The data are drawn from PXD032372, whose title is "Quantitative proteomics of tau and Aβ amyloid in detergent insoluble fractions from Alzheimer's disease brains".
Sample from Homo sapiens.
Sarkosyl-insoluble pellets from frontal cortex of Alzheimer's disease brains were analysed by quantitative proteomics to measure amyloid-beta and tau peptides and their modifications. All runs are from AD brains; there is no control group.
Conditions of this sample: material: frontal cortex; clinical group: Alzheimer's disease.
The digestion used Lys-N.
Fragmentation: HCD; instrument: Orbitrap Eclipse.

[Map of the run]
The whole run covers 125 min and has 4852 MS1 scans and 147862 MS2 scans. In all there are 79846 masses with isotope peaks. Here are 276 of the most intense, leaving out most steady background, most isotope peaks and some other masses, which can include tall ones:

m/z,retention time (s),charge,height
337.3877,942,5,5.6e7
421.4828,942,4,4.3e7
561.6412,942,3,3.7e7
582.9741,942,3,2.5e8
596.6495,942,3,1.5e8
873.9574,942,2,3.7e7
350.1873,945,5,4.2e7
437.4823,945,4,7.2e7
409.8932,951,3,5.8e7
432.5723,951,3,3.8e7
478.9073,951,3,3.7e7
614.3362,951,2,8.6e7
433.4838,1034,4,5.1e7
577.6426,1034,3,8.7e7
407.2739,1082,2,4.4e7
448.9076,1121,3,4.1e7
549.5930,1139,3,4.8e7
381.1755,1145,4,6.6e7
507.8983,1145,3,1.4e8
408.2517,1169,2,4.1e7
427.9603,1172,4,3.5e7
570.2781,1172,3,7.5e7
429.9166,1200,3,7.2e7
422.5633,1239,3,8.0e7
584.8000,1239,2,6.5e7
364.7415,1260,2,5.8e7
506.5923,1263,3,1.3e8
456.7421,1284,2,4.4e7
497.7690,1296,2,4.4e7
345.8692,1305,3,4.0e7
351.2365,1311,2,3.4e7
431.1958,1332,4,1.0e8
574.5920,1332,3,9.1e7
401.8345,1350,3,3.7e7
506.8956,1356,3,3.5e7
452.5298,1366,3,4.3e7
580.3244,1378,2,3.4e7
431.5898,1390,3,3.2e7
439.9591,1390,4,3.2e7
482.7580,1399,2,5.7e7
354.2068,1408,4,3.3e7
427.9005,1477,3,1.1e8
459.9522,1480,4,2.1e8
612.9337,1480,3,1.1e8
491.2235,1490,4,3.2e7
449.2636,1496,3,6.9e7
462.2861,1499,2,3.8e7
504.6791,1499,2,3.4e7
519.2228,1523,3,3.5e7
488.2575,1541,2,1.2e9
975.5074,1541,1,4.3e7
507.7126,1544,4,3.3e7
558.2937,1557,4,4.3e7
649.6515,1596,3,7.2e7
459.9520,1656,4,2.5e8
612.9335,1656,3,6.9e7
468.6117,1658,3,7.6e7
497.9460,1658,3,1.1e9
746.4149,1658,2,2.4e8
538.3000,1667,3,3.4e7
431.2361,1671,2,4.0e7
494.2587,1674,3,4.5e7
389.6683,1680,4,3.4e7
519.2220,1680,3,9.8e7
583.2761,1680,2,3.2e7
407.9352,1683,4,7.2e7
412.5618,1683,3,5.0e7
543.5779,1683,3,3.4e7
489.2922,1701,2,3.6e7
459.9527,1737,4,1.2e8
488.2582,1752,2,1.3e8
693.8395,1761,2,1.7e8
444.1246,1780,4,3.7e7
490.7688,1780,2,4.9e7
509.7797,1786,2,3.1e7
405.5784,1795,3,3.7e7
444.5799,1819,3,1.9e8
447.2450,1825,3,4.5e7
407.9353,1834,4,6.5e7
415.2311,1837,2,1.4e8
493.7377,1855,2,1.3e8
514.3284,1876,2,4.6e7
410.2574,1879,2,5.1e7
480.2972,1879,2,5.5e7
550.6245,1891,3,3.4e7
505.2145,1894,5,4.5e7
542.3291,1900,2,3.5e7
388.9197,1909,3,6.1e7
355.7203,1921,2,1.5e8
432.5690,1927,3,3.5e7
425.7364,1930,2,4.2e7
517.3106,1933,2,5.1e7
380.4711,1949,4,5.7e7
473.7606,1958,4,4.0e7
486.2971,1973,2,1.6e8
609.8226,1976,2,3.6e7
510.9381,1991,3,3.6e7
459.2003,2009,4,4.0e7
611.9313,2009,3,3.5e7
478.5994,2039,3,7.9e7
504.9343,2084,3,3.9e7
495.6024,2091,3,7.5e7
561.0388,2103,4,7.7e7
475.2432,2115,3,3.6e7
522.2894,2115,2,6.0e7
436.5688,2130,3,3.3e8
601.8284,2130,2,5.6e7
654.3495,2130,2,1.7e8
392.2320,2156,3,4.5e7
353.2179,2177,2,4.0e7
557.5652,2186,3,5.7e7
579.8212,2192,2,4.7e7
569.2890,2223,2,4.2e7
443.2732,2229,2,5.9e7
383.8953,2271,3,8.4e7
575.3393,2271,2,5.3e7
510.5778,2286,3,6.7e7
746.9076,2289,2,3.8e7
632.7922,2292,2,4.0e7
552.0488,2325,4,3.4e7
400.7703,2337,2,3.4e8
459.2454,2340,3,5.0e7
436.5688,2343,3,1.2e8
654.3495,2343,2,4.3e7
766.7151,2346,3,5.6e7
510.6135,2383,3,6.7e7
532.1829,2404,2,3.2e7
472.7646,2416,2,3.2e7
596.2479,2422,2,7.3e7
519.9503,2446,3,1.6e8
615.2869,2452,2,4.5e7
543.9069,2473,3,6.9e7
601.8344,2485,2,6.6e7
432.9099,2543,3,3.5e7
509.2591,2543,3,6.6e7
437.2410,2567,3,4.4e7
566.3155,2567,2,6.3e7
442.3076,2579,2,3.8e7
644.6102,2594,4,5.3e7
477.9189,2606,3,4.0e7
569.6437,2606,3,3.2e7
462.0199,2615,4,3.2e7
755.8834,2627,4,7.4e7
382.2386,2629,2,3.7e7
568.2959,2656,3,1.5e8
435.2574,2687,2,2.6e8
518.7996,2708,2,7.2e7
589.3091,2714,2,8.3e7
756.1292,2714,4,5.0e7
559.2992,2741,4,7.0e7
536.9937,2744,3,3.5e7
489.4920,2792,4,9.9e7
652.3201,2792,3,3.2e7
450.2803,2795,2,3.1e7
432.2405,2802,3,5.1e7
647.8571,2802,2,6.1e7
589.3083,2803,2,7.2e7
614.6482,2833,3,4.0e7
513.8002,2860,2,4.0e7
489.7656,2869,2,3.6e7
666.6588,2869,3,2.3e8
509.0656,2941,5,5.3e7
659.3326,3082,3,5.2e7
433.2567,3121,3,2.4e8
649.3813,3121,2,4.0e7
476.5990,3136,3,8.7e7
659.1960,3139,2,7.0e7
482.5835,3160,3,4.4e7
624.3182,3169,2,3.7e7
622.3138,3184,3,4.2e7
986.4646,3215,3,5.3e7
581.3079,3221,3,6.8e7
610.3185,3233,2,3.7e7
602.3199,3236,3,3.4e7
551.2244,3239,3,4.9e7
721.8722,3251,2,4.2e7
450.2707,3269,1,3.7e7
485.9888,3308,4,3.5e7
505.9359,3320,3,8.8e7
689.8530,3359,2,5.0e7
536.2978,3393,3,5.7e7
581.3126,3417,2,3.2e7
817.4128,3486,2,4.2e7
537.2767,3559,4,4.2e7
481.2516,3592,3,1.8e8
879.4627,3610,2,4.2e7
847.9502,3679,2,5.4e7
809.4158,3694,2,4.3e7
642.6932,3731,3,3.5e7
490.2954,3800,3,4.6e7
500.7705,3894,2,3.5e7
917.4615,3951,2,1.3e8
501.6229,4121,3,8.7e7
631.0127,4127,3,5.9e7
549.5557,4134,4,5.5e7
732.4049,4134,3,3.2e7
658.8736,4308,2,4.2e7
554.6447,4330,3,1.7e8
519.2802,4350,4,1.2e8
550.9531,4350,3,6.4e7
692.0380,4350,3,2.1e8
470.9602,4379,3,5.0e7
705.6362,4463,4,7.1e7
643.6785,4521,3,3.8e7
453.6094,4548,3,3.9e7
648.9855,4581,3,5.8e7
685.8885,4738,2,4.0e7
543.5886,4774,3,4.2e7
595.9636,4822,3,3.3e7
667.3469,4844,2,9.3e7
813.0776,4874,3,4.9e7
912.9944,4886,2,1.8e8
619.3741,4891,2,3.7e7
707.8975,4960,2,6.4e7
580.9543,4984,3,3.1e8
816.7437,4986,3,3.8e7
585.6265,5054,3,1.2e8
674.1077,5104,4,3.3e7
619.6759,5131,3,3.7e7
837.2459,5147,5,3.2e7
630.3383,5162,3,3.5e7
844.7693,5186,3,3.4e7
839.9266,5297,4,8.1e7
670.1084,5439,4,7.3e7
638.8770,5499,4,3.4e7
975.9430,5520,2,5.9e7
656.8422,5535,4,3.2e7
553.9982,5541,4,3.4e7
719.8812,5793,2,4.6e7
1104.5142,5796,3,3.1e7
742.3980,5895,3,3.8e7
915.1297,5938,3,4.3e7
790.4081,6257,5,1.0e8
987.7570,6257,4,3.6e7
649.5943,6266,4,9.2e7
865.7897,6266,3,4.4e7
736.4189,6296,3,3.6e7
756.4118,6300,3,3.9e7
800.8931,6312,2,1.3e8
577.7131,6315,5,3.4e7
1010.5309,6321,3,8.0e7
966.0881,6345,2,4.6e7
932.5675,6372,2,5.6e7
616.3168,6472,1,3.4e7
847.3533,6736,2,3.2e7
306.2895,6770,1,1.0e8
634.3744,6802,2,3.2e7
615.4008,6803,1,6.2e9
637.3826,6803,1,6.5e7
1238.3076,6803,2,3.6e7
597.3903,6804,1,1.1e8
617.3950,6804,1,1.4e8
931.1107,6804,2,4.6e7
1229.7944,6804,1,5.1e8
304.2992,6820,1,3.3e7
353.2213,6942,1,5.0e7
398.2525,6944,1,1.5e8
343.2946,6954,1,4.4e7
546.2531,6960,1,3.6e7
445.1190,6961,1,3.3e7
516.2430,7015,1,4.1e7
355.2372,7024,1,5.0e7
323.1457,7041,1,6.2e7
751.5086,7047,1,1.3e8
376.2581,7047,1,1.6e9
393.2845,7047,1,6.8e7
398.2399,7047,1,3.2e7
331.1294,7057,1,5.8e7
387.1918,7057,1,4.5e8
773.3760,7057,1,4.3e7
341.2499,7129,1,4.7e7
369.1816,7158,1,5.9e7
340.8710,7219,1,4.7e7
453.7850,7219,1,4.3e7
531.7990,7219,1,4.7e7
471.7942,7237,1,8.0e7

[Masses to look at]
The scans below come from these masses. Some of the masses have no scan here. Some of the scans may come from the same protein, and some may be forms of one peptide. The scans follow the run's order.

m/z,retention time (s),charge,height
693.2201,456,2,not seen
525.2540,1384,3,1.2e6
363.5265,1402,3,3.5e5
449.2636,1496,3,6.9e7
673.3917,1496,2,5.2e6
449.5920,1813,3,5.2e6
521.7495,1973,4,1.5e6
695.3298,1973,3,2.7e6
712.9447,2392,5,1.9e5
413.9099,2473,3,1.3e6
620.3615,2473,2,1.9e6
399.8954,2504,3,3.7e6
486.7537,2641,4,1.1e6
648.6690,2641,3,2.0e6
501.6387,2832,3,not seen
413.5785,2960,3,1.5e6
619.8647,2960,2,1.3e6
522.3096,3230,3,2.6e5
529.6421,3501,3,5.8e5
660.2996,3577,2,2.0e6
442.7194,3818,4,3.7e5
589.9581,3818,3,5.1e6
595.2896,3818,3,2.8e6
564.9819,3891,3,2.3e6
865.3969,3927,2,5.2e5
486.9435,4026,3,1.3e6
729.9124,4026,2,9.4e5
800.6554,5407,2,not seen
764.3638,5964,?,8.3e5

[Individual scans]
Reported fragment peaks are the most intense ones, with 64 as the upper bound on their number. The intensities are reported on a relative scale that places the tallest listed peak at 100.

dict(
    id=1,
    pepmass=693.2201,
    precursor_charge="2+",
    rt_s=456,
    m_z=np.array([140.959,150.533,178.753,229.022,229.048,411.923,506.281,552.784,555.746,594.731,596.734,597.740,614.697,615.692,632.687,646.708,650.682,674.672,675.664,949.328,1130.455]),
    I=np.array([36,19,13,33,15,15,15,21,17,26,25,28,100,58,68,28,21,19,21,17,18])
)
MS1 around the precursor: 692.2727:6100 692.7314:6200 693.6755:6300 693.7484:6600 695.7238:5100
Peptide: no reliable match

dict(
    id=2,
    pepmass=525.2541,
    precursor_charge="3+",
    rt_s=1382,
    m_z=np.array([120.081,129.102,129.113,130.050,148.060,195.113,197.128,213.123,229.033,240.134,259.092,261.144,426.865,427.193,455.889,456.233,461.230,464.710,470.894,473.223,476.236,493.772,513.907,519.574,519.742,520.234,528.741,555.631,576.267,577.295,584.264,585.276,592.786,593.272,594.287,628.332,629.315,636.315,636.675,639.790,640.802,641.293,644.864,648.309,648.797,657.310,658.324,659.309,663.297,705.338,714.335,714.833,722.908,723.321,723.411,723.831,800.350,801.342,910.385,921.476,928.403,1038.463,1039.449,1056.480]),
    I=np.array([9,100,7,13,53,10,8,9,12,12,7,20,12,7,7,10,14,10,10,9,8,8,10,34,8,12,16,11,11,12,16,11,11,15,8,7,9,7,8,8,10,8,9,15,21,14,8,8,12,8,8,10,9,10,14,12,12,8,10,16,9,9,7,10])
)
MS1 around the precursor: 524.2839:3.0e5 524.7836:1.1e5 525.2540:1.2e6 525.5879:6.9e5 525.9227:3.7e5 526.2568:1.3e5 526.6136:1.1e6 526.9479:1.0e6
Peptide: KEEFEHQQKELE, probability 99%
Source protein: Heat shock cognate 71 kDa protein (HSPA8, P11142)
Fragment annotation: F immonium 120.081, y1-H2O 130.050, y1 148.060, b2-H2O 240.134, int. EE 259.092, y2 261.144, y7++ 456.233, b7++ 464.710, parent-NH3+++ 519.574, b8++ 528.741, y9-H2O++ 585.276, b9++ 592.786, y9++ 594.287, y5-H2O 628.332, y5-NH3 629.315, b10-H2O++ 648.309, b10-NH3++ 648.797, b10++ 657.310, b5 663.297, b11-NH3++ 705.338, b6 800.350, b8-H2O 1038.463, b8-NH3 1039.449, b8 1056.480

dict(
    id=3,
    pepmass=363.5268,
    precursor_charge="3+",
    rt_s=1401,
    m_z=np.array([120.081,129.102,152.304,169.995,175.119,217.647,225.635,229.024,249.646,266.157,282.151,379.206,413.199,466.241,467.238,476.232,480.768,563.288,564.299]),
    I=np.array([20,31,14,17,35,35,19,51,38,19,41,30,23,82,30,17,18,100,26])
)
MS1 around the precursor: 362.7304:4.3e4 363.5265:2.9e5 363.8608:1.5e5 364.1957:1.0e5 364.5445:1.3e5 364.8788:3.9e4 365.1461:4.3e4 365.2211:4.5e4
Peptide: KHM(ox)LPSGFR, probability 99%
Source protein: Large ribosomal subunit protein eL32 (RPL32, P62910)
Fragment annotation: F immonium 120.081, y1 175.119, b2 266.157, y5++ 282.151, y3 379.206, b3 413.199, y4 466.241, y5 563.288

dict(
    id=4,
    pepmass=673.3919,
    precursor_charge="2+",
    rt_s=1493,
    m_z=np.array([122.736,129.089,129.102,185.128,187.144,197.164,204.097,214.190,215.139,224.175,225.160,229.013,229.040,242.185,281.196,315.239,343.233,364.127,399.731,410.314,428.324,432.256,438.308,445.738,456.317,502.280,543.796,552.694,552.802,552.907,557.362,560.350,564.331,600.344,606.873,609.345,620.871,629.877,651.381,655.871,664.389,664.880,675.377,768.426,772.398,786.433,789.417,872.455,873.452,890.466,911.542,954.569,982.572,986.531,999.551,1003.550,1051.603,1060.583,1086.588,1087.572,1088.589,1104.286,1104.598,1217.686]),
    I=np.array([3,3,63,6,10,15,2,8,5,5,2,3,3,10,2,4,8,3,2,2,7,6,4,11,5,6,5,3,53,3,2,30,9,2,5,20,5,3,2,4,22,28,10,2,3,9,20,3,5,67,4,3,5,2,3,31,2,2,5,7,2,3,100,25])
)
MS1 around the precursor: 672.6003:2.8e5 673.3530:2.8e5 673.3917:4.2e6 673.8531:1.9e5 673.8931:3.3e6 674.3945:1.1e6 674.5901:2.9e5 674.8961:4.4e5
Peptide: KITITNDKGRLS, probability 99%
Source protein: Heat shock cognate 71 kDa protein (HSPA8, P11142) (or a close relative)
Fragment annotation: int. IT-CO 187.144, a2 214.190, int. IT 215.139, b2-H2O 224.175, b2-NH3 225.160, b2 242.185, a3 315.239, b3 343.233, a4 428.324, y4 432.256, b4-H2O 438.308, y8++ 445.738, b4 456.317, y9++ 502.280, y10-H2O++ 543.796, y10++ 552.802, b5 557.362, y5 560.350, b10++ 564.331, y11-H2O++ 600.344, y11++ 609.345, b11++ 620.871, parent-H2O++ 664.389, parent-NH3++ 664.880, y6 675.377, b7-H2O 768.426, y7-NH3 772.398, b7 786.433, y7 789.417, y8-H2O 872.455, y8 890.466, y9-NH3 986.531, y9 1003.550, y10-H2O 1086.588, y10-NH3 1087.572, y10 1104.598, y11 1217.686

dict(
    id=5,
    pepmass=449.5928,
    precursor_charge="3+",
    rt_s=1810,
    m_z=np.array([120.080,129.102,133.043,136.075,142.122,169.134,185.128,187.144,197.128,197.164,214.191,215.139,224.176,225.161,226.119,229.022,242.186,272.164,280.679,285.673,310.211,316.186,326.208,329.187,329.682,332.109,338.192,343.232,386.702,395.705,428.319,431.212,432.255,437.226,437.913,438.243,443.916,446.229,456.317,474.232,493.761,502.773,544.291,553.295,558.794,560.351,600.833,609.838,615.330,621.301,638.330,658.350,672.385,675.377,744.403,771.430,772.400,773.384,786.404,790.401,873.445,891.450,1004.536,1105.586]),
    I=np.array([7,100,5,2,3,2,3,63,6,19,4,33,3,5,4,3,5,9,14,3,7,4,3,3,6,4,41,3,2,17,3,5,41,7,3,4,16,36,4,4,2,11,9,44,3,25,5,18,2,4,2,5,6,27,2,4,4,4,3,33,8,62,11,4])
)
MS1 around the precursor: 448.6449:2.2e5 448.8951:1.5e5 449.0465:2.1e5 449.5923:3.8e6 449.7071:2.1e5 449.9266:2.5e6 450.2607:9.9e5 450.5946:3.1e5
Against scan 4, this peptide measures about 0.99 Da heavier. Recurring here: that scan's b2, b3, b4, y4, y5 and y6. Shifted by that mass, divided by the ion's charge: scan 4's y7 to 790.401, y8 to 891.450, y8++ to 446.229, y9 to 1004.536, y9++ to 502.773.
Peptide: KITITN(deam)DKGRLS, probability 99%
Source protein: Heat shock cognate 71 kDa protein (HSPA8, P11142) (or a close relative)
Fragment annotation: int. IT-CO 187.144, int. IT-H2O 197.128, a2 214.191, int. IT 215.139, b2-H2O 224.176, b2-NH3 225.161, b2 242.186, y5-NH3++ 272.164, y5++ 280.679, int. TIT 316.186, b3-NH3 326.208, y6-H2O++ 329.187, y6-NH3++ 329.682, int. TN(deam)D 332.109, y6++ 338.192, b3 343.232, y7-H2O++ 386.702, y7++ 395.705, a4 428.319, int. TITN(deam) 431.212, y4 432.255, y8-H2O++ 437.226, parent-NH3+++ 443.916, y8++ 446.229, b4 456.317, y9-H2O++ 493.761, y9++ 502.773, y10-H2O++ 544.291, y10++ 553.295, y5 560.351, y11-H2O++ 600.833, y11++ 609.838, y6-NH3 658.350, b6 672.385, y6 675.377, y7-H2O 772.400, y7-NH3 773.384, y7 790.401, y8-H2O 873.445, y8 891.450, y9 1004.536, y10 1105.586

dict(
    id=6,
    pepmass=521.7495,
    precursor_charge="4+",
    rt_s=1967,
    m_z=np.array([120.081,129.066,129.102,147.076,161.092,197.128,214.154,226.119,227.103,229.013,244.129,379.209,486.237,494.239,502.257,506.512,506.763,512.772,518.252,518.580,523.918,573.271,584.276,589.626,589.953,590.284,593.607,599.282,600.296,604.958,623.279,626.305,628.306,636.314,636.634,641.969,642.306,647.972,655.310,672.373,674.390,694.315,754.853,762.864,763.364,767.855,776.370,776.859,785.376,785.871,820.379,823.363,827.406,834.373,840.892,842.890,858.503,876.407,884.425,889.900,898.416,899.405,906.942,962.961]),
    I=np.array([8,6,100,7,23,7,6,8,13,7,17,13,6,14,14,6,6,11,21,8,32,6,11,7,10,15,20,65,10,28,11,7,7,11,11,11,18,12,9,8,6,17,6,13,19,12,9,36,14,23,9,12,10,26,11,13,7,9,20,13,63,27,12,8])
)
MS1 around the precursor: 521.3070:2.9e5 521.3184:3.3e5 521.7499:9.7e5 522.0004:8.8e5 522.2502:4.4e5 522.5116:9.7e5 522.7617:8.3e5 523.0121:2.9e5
Peptide: KDFSESRNNRFSTPEQAA, probability 90%
Source protein: Heterogeneous nuclear ribonucleoprotein L (HNRNPL, P14866)
Fragment annotation: F immonium 120.081, y2 161.092, b2-H2O 226.119, b2-NH3 227.103, b2 244.129, b13+++ 523.918, b15+++ 599.282, b16+++ 641.969, b16+++ M+1 642.306, b13-H2O++ 776.370, b13-NH3++ 776.859, b13++ 785.376, b13++ M+1 785.871, b15-NH3++ 889.900, b15++ 898.416
Probable co-eluting peptide: KQIM(ox)GGFKETKEAEDGFR/4 at m/z 522.51, with y3 379.209, y4 494.239, y5 623.279, y6 694.315, y7 823.363

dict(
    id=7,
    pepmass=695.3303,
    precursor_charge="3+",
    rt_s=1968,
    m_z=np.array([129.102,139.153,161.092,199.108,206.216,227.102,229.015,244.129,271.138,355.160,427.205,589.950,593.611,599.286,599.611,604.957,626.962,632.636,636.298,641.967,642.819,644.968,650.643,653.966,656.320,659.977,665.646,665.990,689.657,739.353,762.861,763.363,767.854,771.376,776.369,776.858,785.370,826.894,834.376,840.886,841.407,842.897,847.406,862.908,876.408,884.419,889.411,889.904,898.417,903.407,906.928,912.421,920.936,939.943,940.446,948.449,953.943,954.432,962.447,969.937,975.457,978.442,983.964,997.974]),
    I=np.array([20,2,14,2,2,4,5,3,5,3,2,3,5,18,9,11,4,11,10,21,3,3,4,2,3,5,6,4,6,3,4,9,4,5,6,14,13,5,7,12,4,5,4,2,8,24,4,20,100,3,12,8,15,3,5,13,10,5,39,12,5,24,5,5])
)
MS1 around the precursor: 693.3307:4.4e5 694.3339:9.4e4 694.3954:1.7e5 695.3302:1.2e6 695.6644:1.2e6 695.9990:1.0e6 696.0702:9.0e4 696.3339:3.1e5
The same neutral mass as scan 6, at another charge and at about the same time. The peaks in common include scan 6's b2, b13++, b15++ and y2.
Peptide: KDFSESRNNRFSTPEQAA, probability 90%
Source protein: Heterogeneous nuclear ribonucleoprotein L (HNRNPL, P14866)
Fragment annotation: y2 161.092, int. TP 199.108, b2-NH3 227.102, b2 244.129, y3-H2O 271.138, int. PEQ 355.160, parent-NH3+++ 689.657, y13++ 739.353, b13-H2O++ 776.369, b13-NH3++ 776.858, b13++ 785.370, b15-H2O++ 889.411, b15-NH3++ 889.904, b15++ 898.417, y16-NH3++ 912.421, y16++ 920.936, b16-NH3++ 953.943, b16++ 962.447, y17-NH3++ 969.937, y17++ 978.442, b17++ 997.974

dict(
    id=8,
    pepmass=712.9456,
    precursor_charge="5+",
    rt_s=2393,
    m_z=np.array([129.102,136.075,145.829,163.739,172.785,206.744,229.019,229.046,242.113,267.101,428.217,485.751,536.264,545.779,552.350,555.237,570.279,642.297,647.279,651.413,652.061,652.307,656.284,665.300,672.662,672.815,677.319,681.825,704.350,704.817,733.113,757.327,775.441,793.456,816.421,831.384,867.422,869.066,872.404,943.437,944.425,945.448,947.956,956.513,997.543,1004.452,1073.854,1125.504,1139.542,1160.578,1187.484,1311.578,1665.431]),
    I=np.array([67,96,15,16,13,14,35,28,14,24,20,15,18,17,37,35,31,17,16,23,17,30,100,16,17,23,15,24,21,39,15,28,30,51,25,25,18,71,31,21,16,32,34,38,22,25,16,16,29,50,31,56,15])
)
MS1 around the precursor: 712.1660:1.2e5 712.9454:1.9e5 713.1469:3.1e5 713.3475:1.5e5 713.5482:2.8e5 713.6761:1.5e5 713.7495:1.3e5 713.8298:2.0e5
Peptide: KLNPVPGSYPTQSC(cam)HPHLSPSHPVSQTQHASGQ, probability 60%
Source protein: Rhomboid domain-containing protein 2 (RHBDD2, Q6NTF9), if the peptide is right
Fragment annotation: Y immonium 136.075, int. PGS 242.113, b5 552.350, y11++ 570.279, b8-H2O 775.441, b8 793.456, y24+++ 869.066, y9 943.437, y18++ 947.956, b9 956.513, y11 1139.542

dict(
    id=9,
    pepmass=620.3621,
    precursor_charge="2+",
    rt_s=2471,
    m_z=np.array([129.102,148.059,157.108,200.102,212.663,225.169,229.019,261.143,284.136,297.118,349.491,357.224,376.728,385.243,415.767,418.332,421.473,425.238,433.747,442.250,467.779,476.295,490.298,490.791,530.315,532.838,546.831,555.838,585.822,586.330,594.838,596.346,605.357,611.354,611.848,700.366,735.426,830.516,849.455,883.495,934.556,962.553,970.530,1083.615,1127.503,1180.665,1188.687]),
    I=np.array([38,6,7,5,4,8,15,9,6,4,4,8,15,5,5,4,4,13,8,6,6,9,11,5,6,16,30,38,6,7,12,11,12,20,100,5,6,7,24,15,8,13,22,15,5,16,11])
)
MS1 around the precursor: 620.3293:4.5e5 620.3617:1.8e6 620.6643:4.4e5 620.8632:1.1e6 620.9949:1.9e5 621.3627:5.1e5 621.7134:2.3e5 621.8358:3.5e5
Peptide: RLSPAARNILE, probability 99%
Source protein: Pyruvate dehydrogenase protein X component, mitochondrial (PDHX, O00330)
Fragment annotation: y1 148.059, y2 261.143, b3 357.224, b7++ 376.728, b8-NH3++ 425.238, b8++ 433.747, y8++ 442.250, b9++ 490.298, b10++ 546.831, b6 596.346, parent-H2O++ 611.354, parent-NH3++ 611.848, b7-NH3 735.426, b8-NH3 849.455, y8 883.495, b9-NH3 962.553, y9 970.530, y10 1083.615

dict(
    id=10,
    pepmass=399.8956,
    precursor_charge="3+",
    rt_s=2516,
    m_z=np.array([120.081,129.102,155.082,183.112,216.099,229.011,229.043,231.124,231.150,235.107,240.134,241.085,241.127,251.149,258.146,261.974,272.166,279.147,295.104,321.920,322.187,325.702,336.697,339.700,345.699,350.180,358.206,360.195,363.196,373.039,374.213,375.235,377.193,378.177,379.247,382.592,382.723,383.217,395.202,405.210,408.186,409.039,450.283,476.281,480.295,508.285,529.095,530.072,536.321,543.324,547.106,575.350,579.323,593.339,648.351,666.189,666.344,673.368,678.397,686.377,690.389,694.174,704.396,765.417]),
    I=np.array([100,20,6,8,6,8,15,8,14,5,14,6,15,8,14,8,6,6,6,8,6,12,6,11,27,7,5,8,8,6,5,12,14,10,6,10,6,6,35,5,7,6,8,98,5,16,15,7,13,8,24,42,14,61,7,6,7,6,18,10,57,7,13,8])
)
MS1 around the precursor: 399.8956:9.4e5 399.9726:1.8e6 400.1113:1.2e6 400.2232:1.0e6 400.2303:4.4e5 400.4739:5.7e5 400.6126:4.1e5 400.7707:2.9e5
Peptide: KEHIPGTLRF, probability 99%
Source protein: Pyruvate dehydrogenase protein X component, mitochondrial (PDHX, O00330)
Fragment annotation: F immonium 120.081, b2-H2O 240.134, b2 258.146, y2 322.187, y6-H2O++ 336.697, y6++ 345.699, b3-H2O 377.193, b3-NH3 378.177, b3 395.202, a4 480.295, b4 508.285, y4 536.321, y5 593.339, y6-NH3 673.368, y6 690.389

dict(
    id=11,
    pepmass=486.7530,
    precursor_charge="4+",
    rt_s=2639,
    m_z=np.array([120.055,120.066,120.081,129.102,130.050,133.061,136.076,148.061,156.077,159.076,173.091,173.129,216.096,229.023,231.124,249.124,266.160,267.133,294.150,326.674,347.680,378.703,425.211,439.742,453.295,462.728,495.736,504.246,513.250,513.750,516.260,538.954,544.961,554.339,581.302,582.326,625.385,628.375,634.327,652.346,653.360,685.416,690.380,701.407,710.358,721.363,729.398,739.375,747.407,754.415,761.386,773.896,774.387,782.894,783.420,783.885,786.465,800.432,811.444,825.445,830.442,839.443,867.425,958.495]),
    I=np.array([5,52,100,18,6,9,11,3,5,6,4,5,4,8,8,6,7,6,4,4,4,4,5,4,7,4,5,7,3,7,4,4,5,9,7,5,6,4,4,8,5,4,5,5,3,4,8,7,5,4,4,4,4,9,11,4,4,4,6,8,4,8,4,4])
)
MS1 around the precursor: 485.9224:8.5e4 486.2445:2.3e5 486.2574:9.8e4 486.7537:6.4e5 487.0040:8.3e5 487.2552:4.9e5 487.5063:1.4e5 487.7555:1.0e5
Peptide: KHSLDASQGTATGPRGIFT, probability 99%
Source protein: Pyruvate dehydrogenase protein X component, mitochondrial (PDHX, O00330)
Fragment annotation: y1 120.066, F immonium 120.081, int. AS 159.076, int. TA 173.091, int. SQ 216.096, y2-H2O 249.124, b2 266.160, y2 267.133, b6++ 326.674, b8-H2O++ 425.211, b9++ 462.728, b10-H2O++ 504.246, b10++ 513.250, b5 581.302, b6-H2O 634.327, b6 652.346, y6 690.380, b7-H2O 721.363, y7-H2O 729.398, b7 739.375, y7 747.407, b16-H2O++ 773.896, b16-NH3++ 774.387, b16++ 782.894, y8-H2O 830.442, b17++ 839.443, b8 867.425

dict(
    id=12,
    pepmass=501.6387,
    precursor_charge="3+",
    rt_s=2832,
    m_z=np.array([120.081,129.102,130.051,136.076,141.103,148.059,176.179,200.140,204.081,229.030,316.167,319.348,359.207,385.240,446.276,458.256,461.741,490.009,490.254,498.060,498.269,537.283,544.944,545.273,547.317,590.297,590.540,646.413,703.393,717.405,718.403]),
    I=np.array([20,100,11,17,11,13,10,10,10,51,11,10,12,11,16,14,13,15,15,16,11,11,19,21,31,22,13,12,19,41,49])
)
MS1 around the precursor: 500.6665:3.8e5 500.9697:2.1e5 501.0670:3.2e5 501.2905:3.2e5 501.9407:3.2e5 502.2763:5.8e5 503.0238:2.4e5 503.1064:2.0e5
Peptide: no peptide assigned

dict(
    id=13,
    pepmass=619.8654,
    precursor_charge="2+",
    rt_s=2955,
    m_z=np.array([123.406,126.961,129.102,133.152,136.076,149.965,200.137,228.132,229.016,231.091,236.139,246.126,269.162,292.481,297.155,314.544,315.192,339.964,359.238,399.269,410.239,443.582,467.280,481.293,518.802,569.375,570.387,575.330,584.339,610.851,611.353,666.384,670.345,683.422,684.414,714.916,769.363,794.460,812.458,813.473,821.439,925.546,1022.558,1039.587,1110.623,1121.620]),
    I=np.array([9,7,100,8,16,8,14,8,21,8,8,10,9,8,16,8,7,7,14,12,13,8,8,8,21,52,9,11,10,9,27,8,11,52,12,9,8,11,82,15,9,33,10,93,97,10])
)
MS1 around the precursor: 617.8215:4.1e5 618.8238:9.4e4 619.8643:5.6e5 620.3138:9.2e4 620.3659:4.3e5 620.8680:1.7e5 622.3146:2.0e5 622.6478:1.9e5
Peptide: KANLENPIRLA, probability 99%
Source protein: Pyruvate dehydrogenase protein X component, mitochondrial (PDHX, O00330)
Fragment annotation: b2 200.137, int. NL 228.132, b3-NH3 297.155, y3 359.238, b4-NH3 410.239, b9++ 518.802, y5 569.375, b10++ 575.330, parent-H2O++ 610.851, parent-NH3++ 611.353, y6-NH3 666.384, b6 670.345, y6 683.422, y7-H2O 794.460, y7 812.458, y8 925.546, y9-NH3 1022.558, y9 1039.587, y10 1110.623

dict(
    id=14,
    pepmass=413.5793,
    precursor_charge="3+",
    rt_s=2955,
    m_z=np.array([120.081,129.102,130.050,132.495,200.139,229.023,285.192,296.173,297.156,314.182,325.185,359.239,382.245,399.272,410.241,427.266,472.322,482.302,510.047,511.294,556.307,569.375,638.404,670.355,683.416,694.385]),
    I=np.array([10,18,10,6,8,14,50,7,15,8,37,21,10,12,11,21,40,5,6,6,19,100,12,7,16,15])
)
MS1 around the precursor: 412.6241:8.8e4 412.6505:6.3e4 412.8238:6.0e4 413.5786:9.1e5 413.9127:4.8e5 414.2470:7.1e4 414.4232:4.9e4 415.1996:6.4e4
Same neutral mass as scan 13, in a different charge state and at about the same time. Shared peaks include that scan's b2, b6, y3, y5 and y6.
Peptide: KANLENPIRLA, probability 99%
Source protein: Pyruvate dehydrogenase protein X component, mitochondrial (PDHX, O00330)
Fragment annotation: b2 200.139, y5++ 285.192, b3-H2O 296.173, b3-NH3 297.156, b3 314.182, int. NPI 325.185, y3 359.239, a4 399.272, b4-NH3 410.241, b4 427.266, y4 472.322, y9-H2O++ 511.294, b5 556.307, y5 569.375, b6 670.355, y6 683.416

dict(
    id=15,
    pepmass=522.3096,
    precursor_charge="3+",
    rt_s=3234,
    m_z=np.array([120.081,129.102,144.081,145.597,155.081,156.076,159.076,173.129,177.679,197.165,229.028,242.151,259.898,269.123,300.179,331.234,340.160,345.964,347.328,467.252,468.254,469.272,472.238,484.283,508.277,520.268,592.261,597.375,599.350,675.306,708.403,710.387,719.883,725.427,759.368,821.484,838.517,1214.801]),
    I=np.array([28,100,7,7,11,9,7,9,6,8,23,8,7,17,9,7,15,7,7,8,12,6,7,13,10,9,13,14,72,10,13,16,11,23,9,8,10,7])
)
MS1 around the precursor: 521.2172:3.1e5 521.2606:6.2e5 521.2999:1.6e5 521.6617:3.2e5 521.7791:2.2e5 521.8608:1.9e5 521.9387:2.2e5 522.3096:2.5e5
Peptide: KLQNLQLQPGNAKL, probability 90%
Source protein: Sterol carrier protein 2 (SCP2, P22307)
Fragment annotation: int. PGN 269.123, y6++ 300.179, y3 331.234, int. PGNA 340.160, b4-NH3 467.252, int. PGNAK 468.254, int. LQNL 469.272, b4 484.283, b5 597.375, y6 599.350, b6-NH3 708.403, y7-NH3 710.387, b6 725.427, b7-NH3 821.484, b7 838.517

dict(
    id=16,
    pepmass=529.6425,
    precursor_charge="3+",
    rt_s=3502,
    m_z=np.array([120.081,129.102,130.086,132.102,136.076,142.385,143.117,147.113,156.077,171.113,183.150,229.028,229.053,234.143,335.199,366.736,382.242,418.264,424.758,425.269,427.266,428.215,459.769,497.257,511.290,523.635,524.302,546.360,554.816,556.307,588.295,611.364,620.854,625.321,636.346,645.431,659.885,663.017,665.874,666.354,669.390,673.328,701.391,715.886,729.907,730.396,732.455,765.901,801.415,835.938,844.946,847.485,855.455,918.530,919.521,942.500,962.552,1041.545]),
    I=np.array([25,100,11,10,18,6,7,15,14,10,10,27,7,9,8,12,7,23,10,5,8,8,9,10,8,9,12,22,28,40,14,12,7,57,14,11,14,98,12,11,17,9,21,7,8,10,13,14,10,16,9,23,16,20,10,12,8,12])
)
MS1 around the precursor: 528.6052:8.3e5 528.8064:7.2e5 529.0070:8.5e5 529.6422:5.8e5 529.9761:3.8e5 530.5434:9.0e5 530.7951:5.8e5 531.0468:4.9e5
Peptide: KGIQEIADSVKALSK, probability 99%
Source protein: Pyruvate dehydrogenase protein X component, mitochondrial (PDHX, O00330)
Fragment annotation: y1-H2O 129.102, y1-NH3 130.086, y1 147.113, y2 234.143, b6++ 335.199, y7++ 366.736, y4 418.264, b4 427.266, int. GIQE 428.215, y9++ 459.769, parent-H2O+++ 523.635, y5 546.360, b5 556.307, b12++ 620.854, y12-NH3++ 636.346, y6 645.431, b6 669.390, y13++ 701.391, y14++ 729.907, y7 732.455, y8 847.485, b8 855.455, y9 918.530, b9 942.500, b10 1041.545

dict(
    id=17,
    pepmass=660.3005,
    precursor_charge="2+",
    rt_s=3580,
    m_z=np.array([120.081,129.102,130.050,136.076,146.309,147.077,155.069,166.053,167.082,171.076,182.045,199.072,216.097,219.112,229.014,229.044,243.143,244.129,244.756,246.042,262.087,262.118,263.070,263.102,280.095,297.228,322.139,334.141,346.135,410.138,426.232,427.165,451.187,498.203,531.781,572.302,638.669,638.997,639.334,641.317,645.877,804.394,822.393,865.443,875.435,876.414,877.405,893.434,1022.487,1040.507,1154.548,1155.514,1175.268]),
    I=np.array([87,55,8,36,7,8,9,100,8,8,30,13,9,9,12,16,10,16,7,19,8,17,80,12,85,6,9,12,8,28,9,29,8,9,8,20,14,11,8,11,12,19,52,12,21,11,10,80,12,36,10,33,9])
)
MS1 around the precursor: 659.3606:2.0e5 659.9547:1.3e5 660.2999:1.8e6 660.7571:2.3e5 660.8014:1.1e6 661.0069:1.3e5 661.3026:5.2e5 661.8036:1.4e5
Peptide: KNSLESYAFNM(ox), probability 99%
Source protein: Heat shock cognate 71 kDa protein (HSPA8, P11142)
Fragment annotation: F immonium 120.081, Y immonium 136.076, y1 166.053, y2-CH4SO 216.097, int. AF 219.112, b2 243.143, y2-H2O 262.087, int. FN 262.118, y2-NH3 263.070, y2 280.095, int. SYA 322.139, y3-NH3 410.138, b4-NH3 426.232, y3 427.165, y4 498.203, b5 572.302, b6-H2O 641.317, b7-H2O 804.394, b7 822.393, a8 865.443, b8-H2O 875.435, b8-NH3 876.414, b8 893.434, b9-H2O 1022.487, b9 1040.507, b10 1154.548

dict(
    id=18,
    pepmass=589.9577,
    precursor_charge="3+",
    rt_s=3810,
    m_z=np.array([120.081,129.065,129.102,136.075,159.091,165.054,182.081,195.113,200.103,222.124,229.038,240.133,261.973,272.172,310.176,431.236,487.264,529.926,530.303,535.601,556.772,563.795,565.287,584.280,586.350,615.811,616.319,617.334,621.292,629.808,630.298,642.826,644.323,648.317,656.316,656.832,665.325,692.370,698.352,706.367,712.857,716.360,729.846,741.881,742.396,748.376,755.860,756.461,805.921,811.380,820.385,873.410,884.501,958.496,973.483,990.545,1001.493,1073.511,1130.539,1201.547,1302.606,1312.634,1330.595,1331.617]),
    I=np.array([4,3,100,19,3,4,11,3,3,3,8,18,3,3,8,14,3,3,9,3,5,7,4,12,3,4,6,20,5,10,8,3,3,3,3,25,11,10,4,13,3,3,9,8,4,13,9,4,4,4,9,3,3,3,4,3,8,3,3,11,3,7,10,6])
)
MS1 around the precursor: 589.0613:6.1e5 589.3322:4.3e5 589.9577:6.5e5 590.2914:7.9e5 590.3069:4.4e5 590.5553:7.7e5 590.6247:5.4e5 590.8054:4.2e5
Peptide: KEDIERMVQEAEKY, probability 99%
Source protein: Heat shock cognate 71 kDa protein (HSPA8, P11142)
Fragment annotation: Y immonium 136.075, y1 182.081, b2-H2O 240.133, y2 310.176, b9-NH3++ 556.772, b9++ 565.287, parent-NH3+++ 584.280, y5-H2O 621.292, b10++ 629.808, b11-H2O++ 656.316, b11++ 665.325, y11++ 698.352, b12++ 729.846, y12++ 755.860, y13-H2O++ 811.380, y13++ 820.385

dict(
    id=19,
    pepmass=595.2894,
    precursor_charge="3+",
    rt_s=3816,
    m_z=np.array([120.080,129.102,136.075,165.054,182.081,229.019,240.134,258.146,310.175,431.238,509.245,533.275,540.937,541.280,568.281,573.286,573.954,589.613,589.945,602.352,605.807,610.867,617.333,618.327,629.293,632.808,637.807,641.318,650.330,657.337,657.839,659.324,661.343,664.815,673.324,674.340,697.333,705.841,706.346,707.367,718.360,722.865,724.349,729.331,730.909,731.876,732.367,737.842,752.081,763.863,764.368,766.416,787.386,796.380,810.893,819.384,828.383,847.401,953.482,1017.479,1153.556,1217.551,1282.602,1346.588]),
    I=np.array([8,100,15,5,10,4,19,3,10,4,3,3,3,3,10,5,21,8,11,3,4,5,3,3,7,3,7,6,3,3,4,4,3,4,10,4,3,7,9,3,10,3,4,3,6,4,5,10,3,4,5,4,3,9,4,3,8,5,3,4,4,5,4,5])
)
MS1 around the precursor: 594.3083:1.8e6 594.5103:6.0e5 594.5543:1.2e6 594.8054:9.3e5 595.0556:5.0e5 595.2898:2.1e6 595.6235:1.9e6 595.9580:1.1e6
Compared with scan 18, the neutral mass is about 16.00 Da heavier. Recurring here: that scan's y1 and y2. Moved by the same mass, divided by the ion's charge: scan 18's b9++ to 573.286, b10++ to 637.807, b11++ to 673.324, b12++ to 737.842, y11++ to 706.346.
Peptide: KEDIERM(ox)VQEAEKY, probability 99%
Source protein: Heat shock cognate 71 kDa protein (HSPA8, P11142)
Fragment annotation: Y immonium 136.075, y1 182.081, b2-H2O 240.134, b2 258.146, y2 310.175, b9++ 573.286, parent-CH4SO+++ 573.954, parent-NH3+++ 589.613, parent-NH3+++ M+1 589.945, b10-NH3++ 629.293, b10++ 637.807, b11-NH3++ 664.815, b11++ 673.324, y11-H2O++ 697.333, y11++ 706.346, b12-NH3++ 729.331, b12++ 737.842, y12++ 763.863, y12++ M+1 764.368, y13-CH4SO++ 796.380, y13-H2O++ 819.384, y13++ 828.383

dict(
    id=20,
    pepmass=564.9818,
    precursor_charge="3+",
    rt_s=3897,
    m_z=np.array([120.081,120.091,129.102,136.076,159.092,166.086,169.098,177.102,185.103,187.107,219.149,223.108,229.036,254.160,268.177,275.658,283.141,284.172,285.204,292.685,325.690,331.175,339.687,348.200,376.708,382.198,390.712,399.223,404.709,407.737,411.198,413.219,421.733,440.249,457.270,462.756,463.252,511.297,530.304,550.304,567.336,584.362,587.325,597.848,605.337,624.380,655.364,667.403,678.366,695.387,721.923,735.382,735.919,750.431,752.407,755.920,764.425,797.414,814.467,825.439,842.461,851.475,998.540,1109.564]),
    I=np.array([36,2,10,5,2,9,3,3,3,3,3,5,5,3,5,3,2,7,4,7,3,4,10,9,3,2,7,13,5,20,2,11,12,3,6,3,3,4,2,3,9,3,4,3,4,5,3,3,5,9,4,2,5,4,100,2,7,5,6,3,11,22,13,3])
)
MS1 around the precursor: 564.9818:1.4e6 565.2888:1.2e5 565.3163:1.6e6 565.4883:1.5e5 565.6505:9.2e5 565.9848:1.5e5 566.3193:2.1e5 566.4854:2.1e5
Peptide: KRPANQFVPRLYGF, probability 99%
Source protein: Casein kinase II subunit beta (CSNK2B, P67870)
Fragment annotation: F immonium 120.081, Y immonium 136.076, y1 166.086, int. PA 169.098, y2 223.108, int. RP 254.160, b2-NH3 268.177, b5-NH3++ 275.658, int. PAN 283.141, b5++ 284.172, b2 285.204, b6-NH3++ 339.687, b6++ 348.200, y6++ 376.708, int. PANQ 411.198, b7-NH3++ 413.219, b7++ 421.733, b8-NH3++ 462.756, int. PRLY 530.304, b5-NH3 550.304, b5 567.336, int. PRLYG 587.325, b10++ 597.848, y5 655.364, a6 667.403, b6-NH3 678.366, b6 695.387, y6-NH3 735.382, b12++ 735.919, y6 752.407, b13-NH3++ 755.920, b13++ 764.425, a7 814.467, b7-NH3 825.439, b7 842.461, y7 851.475, y8 998.540, y9-NH3 1109.564

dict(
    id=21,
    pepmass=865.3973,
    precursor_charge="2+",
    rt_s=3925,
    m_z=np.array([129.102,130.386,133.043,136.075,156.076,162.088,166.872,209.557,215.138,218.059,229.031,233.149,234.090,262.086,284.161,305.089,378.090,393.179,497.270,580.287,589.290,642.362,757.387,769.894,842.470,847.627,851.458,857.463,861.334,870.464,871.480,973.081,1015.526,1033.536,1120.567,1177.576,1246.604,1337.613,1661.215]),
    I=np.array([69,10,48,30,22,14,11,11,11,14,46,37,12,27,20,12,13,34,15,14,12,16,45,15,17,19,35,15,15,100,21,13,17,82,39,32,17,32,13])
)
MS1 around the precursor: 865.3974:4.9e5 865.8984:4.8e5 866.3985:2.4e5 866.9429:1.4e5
Peptide: KASLNGADIYSGC(cam)C(cam)TL, probability 99%
Source protein: Heterogeneous nuclear ribonucleoprotein L (HNRNPL, P14866)
Fragment annotation: C(cam) immonium 133.043, Y immonium 136.075, y2-H2O 215.138, int. GC(cam) 218.059, y2 233.149, int. C(cam)T-CO 234.090, int. C(cam)T 262.086, int. SGC(cam) 305.089, int. GC(cam)C(cam) 378.090, y3 393.179, b5-NH3 497.270, b12-H2O++ 580.287, b12++ 589.290, b7 642.362, b8 757.387, a9 842.470, b9 870.464, b10-H2O 1015.526, b10 1033.536, b11 1120.567, b12 1177.576, b13 1337.613

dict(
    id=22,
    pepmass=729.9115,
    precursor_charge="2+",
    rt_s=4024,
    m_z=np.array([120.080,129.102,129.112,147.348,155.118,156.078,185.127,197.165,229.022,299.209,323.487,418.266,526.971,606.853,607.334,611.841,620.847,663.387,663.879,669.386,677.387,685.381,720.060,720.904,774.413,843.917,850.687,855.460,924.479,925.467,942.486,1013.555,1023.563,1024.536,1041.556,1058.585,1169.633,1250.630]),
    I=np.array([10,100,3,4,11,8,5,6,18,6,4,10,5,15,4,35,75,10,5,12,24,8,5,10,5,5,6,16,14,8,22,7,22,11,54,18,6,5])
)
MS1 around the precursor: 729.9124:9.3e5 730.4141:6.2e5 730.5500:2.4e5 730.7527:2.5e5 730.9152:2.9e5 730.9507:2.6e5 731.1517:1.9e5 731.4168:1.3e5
Compared with scan 16, the neutral mass is about 128.10 Da lighter. Recurring here: scan 16's b6, b8, b9, b10 and b12++. Moved by the same mass: scan 16's y5 to 418.266 (y4 here).
Peptide: KGIQEIADSVKALS, probability 99%
Source protein: Pyruvate dehydrogenase protein X component, mitochondrial (PDHX, O00330)
Fragment annotation: int. IA 185.127, b3 299.209, y4 418.266, b12-H2O++ 611.841, b12++ 620.847, b6 669.386, b13++ 677.387, parent-H2O++ 720.904, b8 855.460, b9-H2O 924.479, b9-NH3 925.467, b9 942.486, a10 1013.555, b10-H2O 1023.563, b10-NH3 1024.536, b10 1041.556, b11 1169.633

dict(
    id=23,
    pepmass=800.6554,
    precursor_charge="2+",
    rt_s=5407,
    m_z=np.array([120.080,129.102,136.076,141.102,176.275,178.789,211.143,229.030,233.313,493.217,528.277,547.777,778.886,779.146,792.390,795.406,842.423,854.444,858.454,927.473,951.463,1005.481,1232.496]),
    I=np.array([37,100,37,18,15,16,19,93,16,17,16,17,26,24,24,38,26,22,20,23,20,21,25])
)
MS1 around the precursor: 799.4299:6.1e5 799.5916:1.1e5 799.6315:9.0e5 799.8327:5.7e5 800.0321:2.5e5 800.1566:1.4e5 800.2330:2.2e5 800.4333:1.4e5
Peptide: no reliable match

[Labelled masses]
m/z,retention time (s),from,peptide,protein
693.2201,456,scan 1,no label,-
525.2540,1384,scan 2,KEEFEHQQKELE,HSPA8
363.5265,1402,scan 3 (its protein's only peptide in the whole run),KHM(ox)LPSGFR,RPL32 (rests on one peptide)
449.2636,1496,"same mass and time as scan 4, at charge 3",KITITNDKGRLS,HSPA8 (or a close relative)
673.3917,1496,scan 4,KITITNDKGRLS,HSPA8 (or a close relative)
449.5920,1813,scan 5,KITITN(deam)DKGRLS,HSPA8 (or a close relative)
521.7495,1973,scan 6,KDFSESRNNRFSTPEQAA,HNRNPL
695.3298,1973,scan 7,KDFSESRNNRFSTPEQAA,HNRNPL
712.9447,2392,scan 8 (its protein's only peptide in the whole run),KLNPVPGSYPTQSC(cam)HPHLSPSHPVSQTQHASGQ (uncertain),"RHBDD2, if the peptide is right (rests on one peptide)"
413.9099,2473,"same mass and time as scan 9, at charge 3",RLSPAARNILE,PDHX
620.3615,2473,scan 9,RLSPAARNILE,PDHX
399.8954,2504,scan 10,KEHIPGTLRF,PDHX
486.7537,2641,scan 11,KHSLDASQGTATGPRGIFT,PDHX
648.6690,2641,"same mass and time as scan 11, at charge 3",KHSLDASQGTATGPRGIFT,PDHX
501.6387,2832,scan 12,no label,-
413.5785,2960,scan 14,KANLENPIRLA,PDHX
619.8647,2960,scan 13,KANLENPIRLA,PDHX
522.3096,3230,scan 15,KLQNLQLQPGNAKL,SCP2
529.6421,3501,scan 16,KGIQEIADSVKALSK,PDHX
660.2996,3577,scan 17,KNSLESYAFNM(ox),HSPA8
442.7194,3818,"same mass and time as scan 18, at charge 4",KEDIERMVQEAEKY,HSPA8
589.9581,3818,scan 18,KEDIERMVQEAEKY,HSPA8
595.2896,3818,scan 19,KEDIERM(ox)VQEAEKY,HSPA8
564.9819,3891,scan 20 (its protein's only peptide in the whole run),KRPANQFVPRLYGF,CSNK2B (rests on one peptide)
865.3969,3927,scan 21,KASLNGADIYSGC(cam)C(cam)TL,HNRNPL
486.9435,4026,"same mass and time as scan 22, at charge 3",KGIQEIADSVKALS,PDHX
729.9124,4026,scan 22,KGIQEIADSVKALS,PDHX
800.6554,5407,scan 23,no label,-
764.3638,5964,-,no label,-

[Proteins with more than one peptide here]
- Scans 2, 4, 5, 17, 18 and 19: 4 peptides of Heat shock cognate 71 kDa protein (HSPA8, P11142). These scans cover residues 500-525, 539-549 and 589-600 of its 646 residues. 1 of the peptides could also come from a close relative.
- Scans 6, 7 and 21: 2 peptides of Heterogeneous nuclear ribonucleoprotein L (HNRNPL, P14866). These scans cover residues 248-263 and 475-492 of its 589 residues.
- Scans 9, 10, 11, 13, 14, 16 and 22: 6 peptides of Pyruvate dehydrogenase protein X component, mitochondrial (PDHX, O00330). These scans cover residues 173-212, 384-398 and 491-501 of its 501 residues.